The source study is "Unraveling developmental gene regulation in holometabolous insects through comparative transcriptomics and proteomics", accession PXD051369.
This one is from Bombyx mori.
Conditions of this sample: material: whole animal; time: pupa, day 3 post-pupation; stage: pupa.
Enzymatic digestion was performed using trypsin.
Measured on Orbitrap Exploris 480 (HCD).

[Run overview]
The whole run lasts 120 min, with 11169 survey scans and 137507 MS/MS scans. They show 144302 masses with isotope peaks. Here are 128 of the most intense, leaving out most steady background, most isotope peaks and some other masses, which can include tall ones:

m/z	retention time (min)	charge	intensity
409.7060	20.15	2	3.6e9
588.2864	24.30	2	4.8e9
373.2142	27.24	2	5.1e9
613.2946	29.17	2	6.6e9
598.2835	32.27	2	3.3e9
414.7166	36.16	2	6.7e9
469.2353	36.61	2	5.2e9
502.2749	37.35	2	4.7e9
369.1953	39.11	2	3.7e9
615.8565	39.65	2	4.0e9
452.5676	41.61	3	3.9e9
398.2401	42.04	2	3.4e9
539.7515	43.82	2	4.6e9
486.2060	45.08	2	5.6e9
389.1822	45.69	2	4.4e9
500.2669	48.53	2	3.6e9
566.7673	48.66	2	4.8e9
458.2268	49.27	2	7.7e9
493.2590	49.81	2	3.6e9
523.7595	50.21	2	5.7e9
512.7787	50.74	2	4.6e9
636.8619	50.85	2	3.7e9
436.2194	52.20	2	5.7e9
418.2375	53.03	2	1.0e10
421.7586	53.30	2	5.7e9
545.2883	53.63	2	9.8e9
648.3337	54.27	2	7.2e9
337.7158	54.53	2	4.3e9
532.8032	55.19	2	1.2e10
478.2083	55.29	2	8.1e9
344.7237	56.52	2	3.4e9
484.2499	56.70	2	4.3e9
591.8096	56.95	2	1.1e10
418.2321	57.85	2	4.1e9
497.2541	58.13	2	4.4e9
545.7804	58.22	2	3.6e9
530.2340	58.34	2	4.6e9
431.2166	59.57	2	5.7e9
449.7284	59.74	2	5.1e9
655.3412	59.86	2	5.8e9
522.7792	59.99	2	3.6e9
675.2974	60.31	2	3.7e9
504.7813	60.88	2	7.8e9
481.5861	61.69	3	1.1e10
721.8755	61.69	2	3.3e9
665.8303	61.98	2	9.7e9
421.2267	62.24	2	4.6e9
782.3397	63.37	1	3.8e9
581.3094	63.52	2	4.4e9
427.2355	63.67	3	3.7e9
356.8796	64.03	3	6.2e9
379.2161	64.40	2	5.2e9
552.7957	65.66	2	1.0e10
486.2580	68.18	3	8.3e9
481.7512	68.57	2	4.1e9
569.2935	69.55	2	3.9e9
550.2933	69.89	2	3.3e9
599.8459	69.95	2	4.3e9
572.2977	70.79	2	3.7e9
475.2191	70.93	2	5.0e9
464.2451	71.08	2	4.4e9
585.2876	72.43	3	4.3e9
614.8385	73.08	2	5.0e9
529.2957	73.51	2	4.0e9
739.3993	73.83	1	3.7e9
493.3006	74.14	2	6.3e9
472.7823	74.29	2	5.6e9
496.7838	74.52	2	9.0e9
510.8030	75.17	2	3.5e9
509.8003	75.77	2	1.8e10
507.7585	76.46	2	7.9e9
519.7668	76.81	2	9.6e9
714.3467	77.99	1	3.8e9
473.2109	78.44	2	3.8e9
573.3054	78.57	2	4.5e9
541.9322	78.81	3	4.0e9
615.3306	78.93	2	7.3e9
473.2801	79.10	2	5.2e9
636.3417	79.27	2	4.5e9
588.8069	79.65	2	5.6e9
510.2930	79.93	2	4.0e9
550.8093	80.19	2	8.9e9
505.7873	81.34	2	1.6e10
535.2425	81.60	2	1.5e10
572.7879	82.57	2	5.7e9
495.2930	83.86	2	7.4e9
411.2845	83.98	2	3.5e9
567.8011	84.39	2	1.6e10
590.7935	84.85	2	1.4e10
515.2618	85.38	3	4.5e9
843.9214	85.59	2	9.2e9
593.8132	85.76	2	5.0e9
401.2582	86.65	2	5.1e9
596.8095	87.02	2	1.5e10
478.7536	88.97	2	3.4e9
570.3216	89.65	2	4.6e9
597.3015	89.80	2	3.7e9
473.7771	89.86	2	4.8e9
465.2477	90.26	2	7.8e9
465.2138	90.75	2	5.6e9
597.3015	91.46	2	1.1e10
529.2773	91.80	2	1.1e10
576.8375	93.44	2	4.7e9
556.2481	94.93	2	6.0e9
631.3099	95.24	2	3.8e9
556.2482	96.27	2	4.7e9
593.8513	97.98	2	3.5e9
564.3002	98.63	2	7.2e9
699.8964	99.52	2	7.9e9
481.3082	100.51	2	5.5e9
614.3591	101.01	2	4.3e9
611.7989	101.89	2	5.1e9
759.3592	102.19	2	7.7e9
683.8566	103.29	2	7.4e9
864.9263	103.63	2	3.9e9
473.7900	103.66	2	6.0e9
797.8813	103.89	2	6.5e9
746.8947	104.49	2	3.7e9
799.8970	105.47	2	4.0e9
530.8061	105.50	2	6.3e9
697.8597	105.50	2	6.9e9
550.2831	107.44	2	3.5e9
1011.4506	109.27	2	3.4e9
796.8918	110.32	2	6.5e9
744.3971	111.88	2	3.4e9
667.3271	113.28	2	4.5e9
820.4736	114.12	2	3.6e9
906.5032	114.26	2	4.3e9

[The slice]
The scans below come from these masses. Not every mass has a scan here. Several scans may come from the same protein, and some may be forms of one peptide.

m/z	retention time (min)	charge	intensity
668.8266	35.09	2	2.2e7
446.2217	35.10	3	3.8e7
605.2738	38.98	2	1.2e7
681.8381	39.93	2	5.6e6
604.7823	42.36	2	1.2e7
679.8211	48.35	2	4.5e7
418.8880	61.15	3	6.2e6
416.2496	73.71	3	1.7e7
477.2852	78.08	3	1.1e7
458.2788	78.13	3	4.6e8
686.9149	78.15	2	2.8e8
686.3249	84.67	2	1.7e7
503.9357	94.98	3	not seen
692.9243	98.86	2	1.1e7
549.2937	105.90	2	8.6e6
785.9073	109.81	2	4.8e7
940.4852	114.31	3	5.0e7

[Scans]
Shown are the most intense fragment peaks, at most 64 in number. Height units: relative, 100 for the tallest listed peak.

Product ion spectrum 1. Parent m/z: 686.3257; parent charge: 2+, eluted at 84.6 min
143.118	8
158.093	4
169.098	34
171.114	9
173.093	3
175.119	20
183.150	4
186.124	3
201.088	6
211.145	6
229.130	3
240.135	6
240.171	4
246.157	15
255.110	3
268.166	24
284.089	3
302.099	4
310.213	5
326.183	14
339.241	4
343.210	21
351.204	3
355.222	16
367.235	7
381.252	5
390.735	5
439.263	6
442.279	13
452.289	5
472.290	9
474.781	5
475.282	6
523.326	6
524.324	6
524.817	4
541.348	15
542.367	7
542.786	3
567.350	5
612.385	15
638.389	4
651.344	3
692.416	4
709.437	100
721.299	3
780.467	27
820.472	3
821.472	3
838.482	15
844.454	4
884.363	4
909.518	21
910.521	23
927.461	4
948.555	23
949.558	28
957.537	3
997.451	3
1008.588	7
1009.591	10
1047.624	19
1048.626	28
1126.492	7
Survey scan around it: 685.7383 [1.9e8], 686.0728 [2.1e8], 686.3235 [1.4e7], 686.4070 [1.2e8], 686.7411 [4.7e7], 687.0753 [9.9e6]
Matched peaks: {"y1": 175.119, "y2": 246.157, "y5": 651.344, "y7": 927.461, "b5": 721.299, "b6": 884.363, "b7": 997.451, "b8": 1126.492, "y1-NH3": 158.093, "y2-NH3": 229.130}
Possible sequences:
- [Acetyl]-MDRFEYIEAR (90%)
From: Vacuolar protein-sorting-associated protein 36 (101747178, A0A8R1WKQ9)
Another precursor seems to contribute: KEPLVAAAPAVVAEPAVVPAR, 3+, precursor 685.74. Ions: y3 343.210, y4 442.279, y5 541.348, b5 567.350, y6 612.385, b6 638.389, y7 709.437, b8 780.467, y8 838.482, y9 909.518, b10 948.555, y10 1008.588, b11 1047.624

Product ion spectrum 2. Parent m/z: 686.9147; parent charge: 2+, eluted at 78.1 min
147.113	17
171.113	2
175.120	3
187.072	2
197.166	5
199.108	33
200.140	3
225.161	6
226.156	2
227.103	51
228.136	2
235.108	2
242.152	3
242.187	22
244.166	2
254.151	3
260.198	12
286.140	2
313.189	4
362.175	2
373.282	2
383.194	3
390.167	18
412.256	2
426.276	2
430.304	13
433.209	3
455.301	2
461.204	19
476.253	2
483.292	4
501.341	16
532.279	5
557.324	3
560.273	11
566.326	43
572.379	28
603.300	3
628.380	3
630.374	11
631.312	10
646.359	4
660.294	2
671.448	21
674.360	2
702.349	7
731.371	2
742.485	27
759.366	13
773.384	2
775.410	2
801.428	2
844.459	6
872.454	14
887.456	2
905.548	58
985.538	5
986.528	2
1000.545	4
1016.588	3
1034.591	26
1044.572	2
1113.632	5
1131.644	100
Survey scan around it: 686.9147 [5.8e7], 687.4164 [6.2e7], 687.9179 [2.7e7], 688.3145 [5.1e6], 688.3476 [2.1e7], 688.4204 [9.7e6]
Matched peaks: {"y1": 147.113, "y2": 260.198, "y3": 373.282, "y4": 430.304, "y5": 501.341, "y6": 572.379, "y7": 671.448, "y8": 742.485, "y9": 905.548, "y10": 1034.591, "y11": 1131.644, "y11^2": 566.326, "y12^2": 630.374, "b2": 242.187, "b10": 1000.545, "b11": 1113.632, "b11^2": 557.324, "y10-H2O": 1016.588, "b2-NH3": 225.161, "int(AV)": 171.113, "int(PE-CO)": 199.108, "int(KP)": 226.156, "int(PE)": 227.103, "int(YA)": 235.108, "int(AVA)": 242.152, "int(AVAA)": 313.189, "int(PEY)": 390.167, "int(PEYA)": 461.204, "int(PEYAV)": 560.273, "int(PEYAVA)": 631.312}
Possible sequences:
- LKPEYAVAAGLLK (99%)
From: Protein disulfide-isomerase (erp57, Q587N3)

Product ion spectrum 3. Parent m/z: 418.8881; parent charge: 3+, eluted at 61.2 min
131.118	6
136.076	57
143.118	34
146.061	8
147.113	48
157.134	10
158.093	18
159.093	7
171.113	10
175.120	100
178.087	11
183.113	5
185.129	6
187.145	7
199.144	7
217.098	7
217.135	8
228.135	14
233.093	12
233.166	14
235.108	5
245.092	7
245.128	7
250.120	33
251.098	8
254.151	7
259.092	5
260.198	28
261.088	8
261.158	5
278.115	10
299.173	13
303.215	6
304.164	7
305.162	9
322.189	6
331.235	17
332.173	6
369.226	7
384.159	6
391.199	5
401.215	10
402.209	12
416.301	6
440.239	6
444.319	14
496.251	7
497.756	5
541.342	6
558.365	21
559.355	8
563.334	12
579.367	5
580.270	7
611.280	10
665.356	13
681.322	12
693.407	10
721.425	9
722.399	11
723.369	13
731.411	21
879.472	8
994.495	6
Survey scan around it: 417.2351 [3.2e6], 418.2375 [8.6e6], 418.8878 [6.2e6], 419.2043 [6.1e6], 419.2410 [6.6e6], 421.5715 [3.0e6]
Matched peaks: {"y1": 175.120, "y2": 303.215, "y3": 416.301, "y4": 579.367, "y5": 693.407, "y7": 879.472, "y7^2": 440.239, "y8": 994.495, "y8^2": 497.756, "y8^3": 332.173, "b2": 261.158, "y1-NH3": 158.093, "a2": 233.166, "int(NYL)": 391.199, "imm. Y": 136.076}
Possible sequences:
- LFDGENYLKR (99%)
From: Vacuolar protein-sorting-associated protein 36 (101747178, A0A8R1WKQ9)

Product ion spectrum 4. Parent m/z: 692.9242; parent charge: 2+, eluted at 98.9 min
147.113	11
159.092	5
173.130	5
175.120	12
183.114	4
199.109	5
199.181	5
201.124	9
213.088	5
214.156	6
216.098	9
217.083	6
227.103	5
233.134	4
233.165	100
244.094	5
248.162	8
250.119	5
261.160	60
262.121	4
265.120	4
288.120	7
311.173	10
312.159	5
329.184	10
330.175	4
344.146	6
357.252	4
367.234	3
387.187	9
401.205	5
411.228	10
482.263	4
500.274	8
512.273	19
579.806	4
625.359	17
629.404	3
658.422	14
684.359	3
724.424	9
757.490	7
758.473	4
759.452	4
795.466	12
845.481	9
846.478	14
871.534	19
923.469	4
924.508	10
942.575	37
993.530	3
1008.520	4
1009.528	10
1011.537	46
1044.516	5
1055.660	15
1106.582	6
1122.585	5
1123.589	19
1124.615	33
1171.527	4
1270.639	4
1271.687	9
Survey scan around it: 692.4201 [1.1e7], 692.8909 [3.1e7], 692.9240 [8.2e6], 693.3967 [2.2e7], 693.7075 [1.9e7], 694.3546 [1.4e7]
Matched peaks: {"y1": 175.120, "y6": 658.422, "y7": 757.490, "y8": 871.534, "y9": 942.575, "y10": 1055.660, "b2": 201.124, "b3": 329.184, "b2-H2O": 183.114, "b3-H2O": 311.173, "b3-NH3": 312.159, "a2": 173.130}
Possible sequences:
- LSQIANVSVLLAR picked at isotope +1 (99%)
From: Vacuolar protein-sorting-associated protein 36 (101747178, A0A8R1WKQ9)

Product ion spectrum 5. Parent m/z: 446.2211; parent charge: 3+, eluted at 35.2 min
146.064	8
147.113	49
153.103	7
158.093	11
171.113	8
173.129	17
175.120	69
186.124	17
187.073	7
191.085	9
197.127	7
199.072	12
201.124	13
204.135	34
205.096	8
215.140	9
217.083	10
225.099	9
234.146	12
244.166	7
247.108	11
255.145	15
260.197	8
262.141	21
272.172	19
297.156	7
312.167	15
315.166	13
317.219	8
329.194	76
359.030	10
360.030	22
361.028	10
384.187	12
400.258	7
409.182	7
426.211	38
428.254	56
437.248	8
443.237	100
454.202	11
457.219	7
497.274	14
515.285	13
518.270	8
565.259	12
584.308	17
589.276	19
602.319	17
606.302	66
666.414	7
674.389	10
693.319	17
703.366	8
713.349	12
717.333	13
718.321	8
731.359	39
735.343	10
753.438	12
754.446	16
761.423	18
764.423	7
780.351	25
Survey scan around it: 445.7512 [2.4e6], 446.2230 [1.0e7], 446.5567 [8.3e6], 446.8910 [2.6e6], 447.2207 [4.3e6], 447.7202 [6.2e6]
Matched peaks: {"y1": 175.120, "y2": 272.172, "y3": 329.194, "y4": 443.237, "y5": 606.302, "y6": 735.343, "b2": 186.124, "b3": 315.166, "b4": 428.254, "b5": 515.285, "b6": 602.319, "b7": 731.359, "y1-NH3": 158.093, "y2-NH3": 255.145, "y3-NH3": 312.167, "y4-NH3": 426.211, "y5-NH3": 589.276, "y6-H2O": 717.333, "y6-NH3": 718.321, "b3-H2O": 297.156, "b5-H2O": 497.274, "b6-H2O": 584.308, "b7-H2O": 713.349, "a4": 400.258, "a7": 703.366, "int(LS-CO)": 173.129, "int(GE)": 187.073, "int(SE-H2O)": 199.072, "int(LS)": 201.124, "int(SE)": 217.083}
Possible sequences:
- KGELSSEYNGPR (99%)
From: Protein disulfide-isomerase (erp57, Q587N3)

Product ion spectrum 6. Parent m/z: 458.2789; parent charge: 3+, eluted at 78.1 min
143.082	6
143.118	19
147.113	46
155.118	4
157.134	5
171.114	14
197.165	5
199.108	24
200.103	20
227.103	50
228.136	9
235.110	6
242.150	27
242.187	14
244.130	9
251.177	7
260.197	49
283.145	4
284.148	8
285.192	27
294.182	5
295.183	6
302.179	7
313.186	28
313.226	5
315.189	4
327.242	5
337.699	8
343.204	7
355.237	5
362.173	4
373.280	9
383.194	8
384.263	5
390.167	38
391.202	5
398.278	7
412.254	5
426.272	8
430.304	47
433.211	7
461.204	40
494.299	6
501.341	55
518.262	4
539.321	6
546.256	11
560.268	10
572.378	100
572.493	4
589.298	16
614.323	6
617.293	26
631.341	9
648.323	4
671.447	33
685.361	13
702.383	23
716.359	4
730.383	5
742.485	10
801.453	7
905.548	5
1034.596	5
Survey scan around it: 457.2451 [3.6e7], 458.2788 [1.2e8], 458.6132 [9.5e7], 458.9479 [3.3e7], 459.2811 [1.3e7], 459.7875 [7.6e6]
Same neutral mass as scan 2, in a different charge state and at about the same time. Shared peaks include scan 2's y3, y4, y5, y6, y7, y8, y9 and y10.
Matched peaks: {"y1": 147.113, "y2": 260.197, "y3": 373.280, "y4": 430.304, "y5": 501.341, "y5^2": 251.177, "y6": 572.378, "y7": 671.447, "y8": 742.485, "y9": 905.548, "y10": 1034.596, "b2": 242.187, "b5": 631.341, "b6": 702.383, "b7": 801.453, "b5-NH3": 614.323, "b6-NH3": 685.361, "int(AA)": 143.082, "int(AV-CO)": 143.118, "int(AV)": 171.114, "int(PE-CO)": 199.108, "int(AAG)": 200.103, "int(PE)": 227.103, "int(YA)": 235.110, "int(AVA)": 242.150, "int(AVAA)": 313.186, "int(AGLL)": 355.237, "int(PEY)": 390.167, "int(PEYA)": 461.204, "int(KPEY)": 518.262}
Possible sequences:
- LKPEYAVAAGLLK (99%)
From: Protein disulfide-isomerase (erp57, Q587N3)

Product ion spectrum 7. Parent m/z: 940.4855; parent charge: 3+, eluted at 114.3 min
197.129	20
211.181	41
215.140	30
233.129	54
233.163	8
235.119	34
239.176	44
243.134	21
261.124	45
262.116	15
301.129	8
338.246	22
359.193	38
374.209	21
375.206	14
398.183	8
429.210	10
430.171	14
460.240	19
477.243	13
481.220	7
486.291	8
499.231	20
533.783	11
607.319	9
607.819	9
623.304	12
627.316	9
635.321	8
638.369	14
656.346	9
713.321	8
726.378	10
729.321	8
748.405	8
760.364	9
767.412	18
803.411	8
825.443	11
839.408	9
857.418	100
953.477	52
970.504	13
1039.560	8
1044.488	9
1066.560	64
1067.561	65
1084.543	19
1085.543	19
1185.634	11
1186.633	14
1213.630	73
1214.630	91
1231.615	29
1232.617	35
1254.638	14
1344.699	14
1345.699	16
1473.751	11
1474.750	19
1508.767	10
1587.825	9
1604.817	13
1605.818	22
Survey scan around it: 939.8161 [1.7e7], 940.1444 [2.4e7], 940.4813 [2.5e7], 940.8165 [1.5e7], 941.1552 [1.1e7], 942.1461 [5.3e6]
Matched peaks: {"y5": 627.316, "y6": 726.378, "y7": 825.443, "y22^2": 1232.617, "y24^2": 1345.699, "b2": 243.134, "a2": 215.140}
Possible sequences:
- ELLTVADFEAFTSKDEVVVVGFFEK (90%)
From: Protein disulfide-isomerase (erp57, Q587N3)

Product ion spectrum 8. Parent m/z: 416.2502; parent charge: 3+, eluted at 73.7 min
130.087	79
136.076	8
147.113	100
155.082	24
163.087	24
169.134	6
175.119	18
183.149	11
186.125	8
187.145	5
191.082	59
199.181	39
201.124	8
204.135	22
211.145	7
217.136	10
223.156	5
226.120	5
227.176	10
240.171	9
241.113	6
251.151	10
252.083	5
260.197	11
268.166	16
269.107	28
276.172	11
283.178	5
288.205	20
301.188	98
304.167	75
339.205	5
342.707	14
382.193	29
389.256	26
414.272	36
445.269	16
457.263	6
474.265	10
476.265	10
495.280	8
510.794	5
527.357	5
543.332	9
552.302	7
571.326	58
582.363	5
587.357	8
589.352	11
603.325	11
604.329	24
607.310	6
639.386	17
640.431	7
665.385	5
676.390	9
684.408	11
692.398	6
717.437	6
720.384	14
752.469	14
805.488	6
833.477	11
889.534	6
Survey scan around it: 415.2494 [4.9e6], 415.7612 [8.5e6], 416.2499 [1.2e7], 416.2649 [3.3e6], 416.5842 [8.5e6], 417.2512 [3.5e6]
Matched peaks: {"y1": 147.113, "y2": 204.135, "y3": 301.188, "y4": 414.272, "y6": 582.363, "y7": 639.386, "y8": 752.469, "y9": 889.534, "y9^2": 445.269, "y10^2": 510.794, "b2": 227.176, "b4": 495.280, "b6": 665.385, "b8": 833.477, "y1-NH3": 130.087, "y2-H2O": 186.125, "y3-H2O": 283.178, "a2": 199.181, "int(GP)": 155.082, "int(LP-CO)": 183.149, "int(LP)": 211.145, "int(HL-CO)": 223.156, "int(GPA)": 226.120, "int(MH-CO)": 241.113, "int(HL)": 251.151, "int(LGP)": 268.166, "int(MH)": 269.107, "int(LGPA)": 339.205, "int(IMH)": 382.193}
Possible sequences:
- IIMHLGPALPGK (99%)
From: Vacuolar protein-sorting-associated protein 36 (101747178, A0A8R1WKQ9)

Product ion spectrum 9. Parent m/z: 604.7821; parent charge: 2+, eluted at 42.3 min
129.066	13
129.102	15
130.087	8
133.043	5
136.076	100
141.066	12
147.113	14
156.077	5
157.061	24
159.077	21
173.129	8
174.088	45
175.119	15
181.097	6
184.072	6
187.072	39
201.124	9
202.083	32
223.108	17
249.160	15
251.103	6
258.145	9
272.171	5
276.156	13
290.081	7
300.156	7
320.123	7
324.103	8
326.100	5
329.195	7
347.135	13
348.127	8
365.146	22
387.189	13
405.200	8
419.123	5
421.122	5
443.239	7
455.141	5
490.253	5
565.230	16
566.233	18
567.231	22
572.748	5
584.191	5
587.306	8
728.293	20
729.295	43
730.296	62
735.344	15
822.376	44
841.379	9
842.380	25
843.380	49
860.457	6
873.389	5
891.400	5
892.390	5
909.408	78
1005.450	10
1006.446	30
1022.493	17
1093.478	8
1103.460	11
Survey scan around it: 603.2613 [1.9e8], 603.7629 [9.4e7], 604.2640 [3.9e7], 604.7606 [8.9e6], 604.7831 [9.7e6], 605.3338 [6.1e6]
Compared with scan 5, the neutral mass is about 128.09 Da lighter. Recurring here: that scan's y1, y2, y3, y4 and y6. Shifted by that mass: that scan's b3 to 187.072 (b2 here), b4 to 300.156 (b3 here), b5 to 387.189 (b4 here).
Matched peaks: {"y1": 175.119, "y2": 272.171, "y3": 329.195, "y4": 443.239, "y6": 735.344, "y7": 822.376, "y8": 909.408, "y9": 1022.493, "b2": 187.072, "b3": 300.156, "b4": 387.189, "y8-H2O": 891.400, "y8-NH3": 892.390, "a2": 159.077, "imm. Y": 136.076}
Possible sequences:
- GELSSEYNGPR (99%)
From: Protein disulfide-isomerase (erp57, Q587N3)
Another precursor seems to contribute: NSYIYC[Carbamidomethyl]EEK, 2+, precursor 603.26. Ions: y1 147.113, b2 202.083, y2 276.156, b3 365.146, y3 405.200, y4 565.230, y5 728.293, y6 841.379

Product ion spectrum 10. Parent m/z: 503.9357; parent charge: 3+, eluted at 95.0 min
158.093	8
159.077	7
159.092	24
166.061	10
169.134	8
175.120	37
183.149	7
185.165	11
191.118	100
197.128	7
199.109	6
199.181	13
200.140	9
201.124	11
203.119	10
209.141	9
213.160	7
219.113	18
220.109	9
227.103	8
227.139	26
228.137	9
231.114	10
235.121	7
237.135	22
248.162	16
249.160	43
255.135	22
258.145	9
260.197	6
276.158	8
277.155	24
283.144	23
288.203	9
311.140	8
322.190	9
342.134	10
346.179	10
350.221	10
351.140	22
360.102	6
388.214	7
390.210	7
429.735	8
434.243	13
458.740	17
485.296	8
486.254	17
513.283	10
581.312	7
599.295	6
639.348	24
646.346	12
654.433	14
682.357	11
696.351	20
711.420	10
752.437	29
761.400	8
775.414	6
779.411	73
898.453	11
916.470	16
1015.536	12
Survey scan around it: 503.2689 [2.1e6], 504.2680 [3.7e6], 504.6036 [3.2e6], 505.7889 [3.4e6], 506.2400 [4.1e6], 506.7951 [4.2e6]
Matched peaks: {"y2": 248.162, "y3": 434.243, "y4": 581.312, "y5": 682.357, "y6": 779.411, "y6^2": 390.210, "y7": 916.470, "y7^2": 458.740, "y8": 1015.536, "y10^2": 646.346, "b2": 219.113, "y6-H2O": 761.400, "y7-H2O": 898.453, "a2": 191.118, "int(PTF)": 346.179, "int(IVH)": 350.221, "int(YIVH)": 513.283, "imm. W": 159.092}
Possible sequences:
- AFYIVHPTFWTK (99%)
From: Protein GDAP2 homolog (A0A8R2R0S4)

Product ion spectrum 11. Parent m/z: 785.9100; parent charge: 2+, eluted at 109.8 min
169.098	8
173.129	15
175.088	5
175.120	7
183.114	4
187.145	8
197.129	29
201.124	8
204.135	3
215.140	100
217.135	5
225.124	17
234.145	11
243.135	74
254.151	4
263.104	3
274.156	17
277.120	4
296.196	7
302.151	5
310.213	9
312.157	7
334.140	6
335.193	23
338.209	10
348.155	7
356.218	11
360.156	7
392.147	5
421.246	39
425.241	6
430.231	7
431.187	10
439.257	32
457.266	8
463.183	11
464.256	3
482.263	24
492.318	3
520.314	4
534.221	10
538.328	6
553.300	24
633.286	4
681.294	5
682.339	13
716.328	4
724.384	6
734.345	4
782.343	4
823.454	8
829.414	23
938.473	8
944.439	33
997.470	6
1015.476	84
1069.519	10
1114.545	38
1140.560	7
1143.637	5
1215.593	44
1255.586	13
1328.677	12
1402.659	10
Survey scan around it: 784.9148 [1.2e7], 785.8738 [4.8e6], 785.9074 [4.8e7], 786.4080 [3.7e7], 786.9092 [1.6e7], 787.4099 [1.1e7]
Matched peaks: {"y2": 234.145, "y3": 335.193, "y4": 482.263, "y5": 553.300, "y6": 682.339, "y7": 829.414, "y8": 944.439, "y9": 1015.476, "y10": 1114.545, "y11": 1215.593, "y12": 1328.677, "b2": 243.135, "b3": 356.218, "b4": 457.266, "y4-H2O": 464.256, "y9-H2O": 997.470, "b2-H2O": 225.124, "b3-H2O": 338.209, "b4-H2O": 439.257, "b5-H2O": 538.328, "b7-H2O": 724.384, "a2": 215.140, "int(TV-CO)": 173.129, "int(TV-H2O)": 183.114, "int(TV)": 201.124, "int(DF)": 263.104, "int(FE)": 277.120, "int(ADF)": 334.140, "int(FEA)": 348.155, "int(DFE)": 392.147, "int(ADFE)": 463.183}
Possible sequences:
- ELLTVADFEAFTSK (90%)
From: Protein disulfide-isomerase (erp57, Q587N3)

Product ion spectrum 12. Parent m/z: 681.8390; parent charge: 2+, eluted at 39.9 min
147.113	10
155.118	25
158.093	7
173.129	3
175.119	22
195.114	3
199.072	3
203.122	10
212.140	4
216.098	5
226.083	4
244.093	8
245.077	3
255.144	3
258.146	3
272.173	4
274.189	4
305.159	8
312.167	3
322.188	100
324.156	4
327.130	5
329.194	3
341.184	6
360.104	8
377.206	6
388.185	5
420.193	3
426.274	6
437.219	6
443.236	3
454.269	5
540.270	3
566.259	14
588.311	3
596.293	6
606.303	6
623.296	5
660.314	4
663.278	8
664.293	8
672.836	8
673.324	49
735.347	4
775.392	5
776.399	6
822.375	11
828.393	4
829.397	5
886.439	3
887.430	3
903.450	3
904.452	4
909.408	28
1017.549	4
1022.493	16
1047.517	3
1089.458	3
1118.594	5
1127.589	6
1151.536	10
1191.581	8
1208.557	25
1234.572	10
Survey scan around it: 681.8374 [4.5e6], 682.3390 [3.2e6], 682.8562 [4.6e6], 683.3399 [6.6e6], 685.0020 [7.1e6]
Against scan 5, this peptide measures about 26.02 Da heavier. Shared peaks include scan 5's y1, y2, y3, y4, y5 and y6. Shifted by that mass: scan 5's b2 to 212.140, b3 to 341.184, b4 to 454.269.
Matched peaks: {"y1": 175.119, "y2": 272.173, "y3": 329.194, "y4": 443.236, "y5": 606.303, "y6": 735.347, "y7": 822.375, "y8": 909.408, "y9": 1022.493, "y10": 1151.536, "y11": 1208.557, "b1": 155.118, "b2": 212.140, "b3": 341.184, "b4": 454.269, "y1-NH3": 158.093, "y2-NH3": 255.144, "y3-NH3": 312.167, "b2-NH3": 195.114, "b3-NH3": 324.156, "a4": 426.274, "precursor-H2O^2": 672.836, "precursor-NH3^2": 673.324}
Possible sequences:
- [Delta:H(2)C(2)]-KGELSSEYNGPR (90%)
From: Protein disulfide-isomerase (erp57, Q587N3)

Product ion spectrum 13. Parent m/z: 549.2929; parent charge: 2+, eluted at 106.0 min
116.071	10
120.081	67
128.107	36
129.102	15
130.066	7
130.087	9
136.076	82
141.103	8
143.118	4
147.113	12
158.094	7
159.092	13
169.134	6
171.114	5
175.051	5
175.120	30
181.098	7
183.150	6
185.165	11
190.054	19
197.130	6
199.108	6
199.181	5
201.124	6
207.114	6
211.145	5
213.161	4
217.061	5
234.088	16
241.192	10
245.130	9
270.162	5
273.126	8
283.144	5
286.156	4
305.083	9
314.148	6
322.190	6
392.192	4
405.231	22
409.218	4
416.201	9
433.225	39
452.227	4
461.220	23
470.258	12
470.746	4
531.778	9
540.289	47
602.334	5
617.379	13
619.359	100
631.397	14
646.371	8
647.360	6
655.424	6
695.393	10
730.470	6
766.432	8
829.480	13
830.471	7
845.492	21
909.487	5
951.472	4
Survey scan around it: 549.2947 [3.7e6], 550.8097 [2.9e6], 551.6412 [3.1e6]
Matched peaks: nothing assigned
Possible sequences: unassigned

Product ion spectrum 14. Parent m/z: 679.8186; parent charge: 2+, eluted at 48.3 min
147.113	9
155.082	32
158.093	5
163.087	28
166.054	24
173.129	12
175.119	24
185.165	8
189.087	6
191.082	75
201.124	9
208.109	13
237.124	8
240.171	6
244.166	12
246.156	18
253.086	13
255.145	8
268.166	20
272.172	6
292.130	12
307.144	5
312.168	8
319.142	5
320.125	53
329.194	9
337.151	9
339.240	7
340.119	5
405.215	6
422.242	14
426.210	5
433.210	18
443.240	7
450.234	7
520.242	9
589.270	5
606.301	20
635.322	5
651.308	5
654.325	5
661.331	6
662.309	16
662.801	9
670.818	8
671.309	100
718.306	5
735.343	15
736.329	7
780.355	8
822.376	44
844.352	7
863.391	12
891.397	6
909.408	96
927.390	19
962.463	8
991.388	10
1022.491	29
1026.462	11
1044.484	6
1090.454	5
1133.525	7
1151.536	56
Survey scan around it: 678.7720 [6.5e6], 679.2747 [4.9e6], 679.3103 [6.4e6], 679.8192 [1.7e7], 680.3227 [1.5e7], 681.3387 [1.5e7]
Matched peaks: nothing assigned
Possible sequences: unknown

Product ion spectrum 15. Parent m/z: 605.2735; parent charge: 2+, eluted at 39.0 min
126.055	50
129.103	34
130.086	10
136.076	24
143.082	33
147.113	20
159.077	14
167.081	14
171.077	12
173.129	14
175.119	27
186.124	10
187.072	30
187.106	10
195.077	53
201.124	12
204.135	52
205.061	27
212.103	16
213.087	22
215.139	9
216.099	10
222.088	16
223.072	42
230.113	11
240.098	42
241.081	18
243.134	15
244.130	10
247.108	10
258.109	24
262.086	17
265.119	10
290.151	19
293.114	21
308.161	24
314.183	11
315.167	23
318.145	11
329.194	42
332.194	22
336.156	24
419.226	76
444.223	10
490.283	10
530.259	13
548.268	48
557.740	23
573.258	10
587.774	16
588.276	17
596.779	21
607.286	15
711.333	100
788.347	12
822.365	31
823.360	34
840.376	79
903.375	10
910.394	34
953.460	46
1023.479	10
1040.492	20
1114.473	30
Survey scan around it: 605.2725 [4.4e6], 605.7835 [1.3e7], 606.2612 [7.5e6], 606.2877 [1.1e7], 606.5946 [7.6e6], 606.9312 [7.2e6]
Relative to scan 9, the neutral mass is about 0.98 Da heavier. Recurring here: that scan's b2, y1 and y3. Moved by the same mass: scan 9's y4 to 444.223, y7 to 823.360, y8 to 910.394, y9 to 1023.479.
Matched peaks: {"y1": 175.119, "y3": 329.194, "y4": 444.223, "y5": 607.286, "y7": 823.360, "y8": 910.394, "y9": 1023.479, "b2": 187.072, "a2": 159.077, "imm. Y": 136.076}
Possible sequences:
- GELSSEYN[Deamidated]GPR (99%)
From: Protein disulfide-isomerase (erp57, Q587N3)

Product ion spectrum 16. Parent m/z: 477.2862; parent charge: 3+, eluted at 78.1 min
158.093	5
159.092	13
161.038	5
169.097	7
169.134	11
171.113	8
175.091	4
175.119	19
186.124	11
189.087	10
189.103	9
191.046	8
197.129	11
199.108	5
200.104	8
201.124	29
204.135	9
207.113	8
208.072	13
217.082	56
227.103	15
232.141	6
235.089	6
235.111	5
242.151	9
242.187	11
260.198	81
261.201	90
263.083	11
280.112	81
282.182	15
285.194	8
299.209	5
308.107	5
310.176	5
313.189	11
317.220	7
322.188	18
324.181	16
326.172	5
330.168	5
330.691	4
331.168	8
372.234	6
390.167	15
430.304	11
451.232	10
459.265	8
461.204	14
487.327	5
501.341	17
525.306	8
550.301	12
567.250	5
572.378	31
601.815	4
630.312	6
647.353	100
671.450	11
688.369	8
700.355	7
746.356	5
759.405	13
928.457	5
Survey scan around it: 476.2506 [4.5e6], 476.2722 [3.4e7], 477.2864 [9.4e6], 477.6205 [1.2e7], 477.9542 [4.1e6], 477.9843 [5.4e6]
Matched peaks: {"y2": 260.198, "y4": 430.304, "y5": 501.341, "y6": 572.378, "y7": 671.450, "b2": 299.209, "b4": 525.306, "b5": 688.369, "b6": 759.405, "y2-H2O": 242.187, "b2-NH3": 282.182, "int(AAG)": 200.104, "int(AVA)": 242.151, "int(AVAA)": 313.189, "int(PEY)": 390.167, "int(PEYA)": 461.204}
Possible sequences:
- LK[Carbamidomethyl]PEYAVAAGLLK (45%)
- [Carbamidomethyl]-LKPEYAVAAGLLK (40%)
The doubt is over which residue is modified.
From: Protein disulfide-isomerase (erp57, Q587N3)

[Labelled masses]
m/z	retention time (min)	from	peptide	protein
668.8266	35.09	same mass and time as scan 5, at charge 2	KGELSSEYNGPR	erp57
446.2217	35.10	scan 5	KGELSSEYNGPR	erp57
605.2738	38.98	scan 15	GELSSEYN[Deamidated]GPR	erp57
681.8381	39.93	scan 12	[Delta:H(2)C(2)]-KGELSSEYNGPR	erp57
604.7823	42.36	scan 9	GELSSEYNGPR	erp57
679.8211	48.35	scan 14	unknown	-
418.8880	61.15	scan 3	LFDGENYLKR	Vacuolar protein-sorting-associated protein 36 (A0A8R1WKQ9)
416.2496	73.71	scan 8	IIMHLGPALPGK	Vacuolar protein-sorting-associated protein 36 (A0A8R1WKQ9)
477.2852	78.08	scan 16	LK[Carbamidomethyl]PEYAVAAGLLK (site uncertain)	erp57
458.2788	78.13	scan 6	LKPEYAVAAGLLK	erp57
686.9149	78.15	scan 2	LKPEYAVAAGLLK	erp57
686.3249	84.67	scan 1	[Acetyl]-MDRFEYIEAR	Vacuolar protein-sorting-associated protein 36 (A0A8R1WKQ9)
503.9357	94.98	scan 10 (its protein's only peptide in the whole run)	AFYIVHPTFWTK	Protein GDAP2 homolog (A0A8R2R0S4) (rests on one peptide)
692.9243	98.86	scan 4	LSQIANVSVLLAR picked at isotope +1	Vacuolar protein-sorting-associated protein 36 (A0A8R1WKQ9)
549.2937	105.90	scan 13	unknown	-
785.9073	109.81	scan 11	ELLTVADFEAFTSK	erp57
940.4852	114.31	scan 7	ELLTVADFEAFTSKDEVVVVGFFEK	erp57

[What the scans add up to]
- Scans 1, 3, 4 and 8: 4 peptides of Vacuolar protein-sorting-associated protein 36 (101747178, A0A8R1WKQ9). These scans cover residues 1-20, 88-99 and 357-369 of its 401 residues.
- Scans 2, 5, 6, 7, 9, 11, 12, 15 and 16: 5 peptides of Protein disulfide-isomerase (erp57, Q587N3). These scans cover residues 57-69, 106-117 and 136-160 of its 491 residues.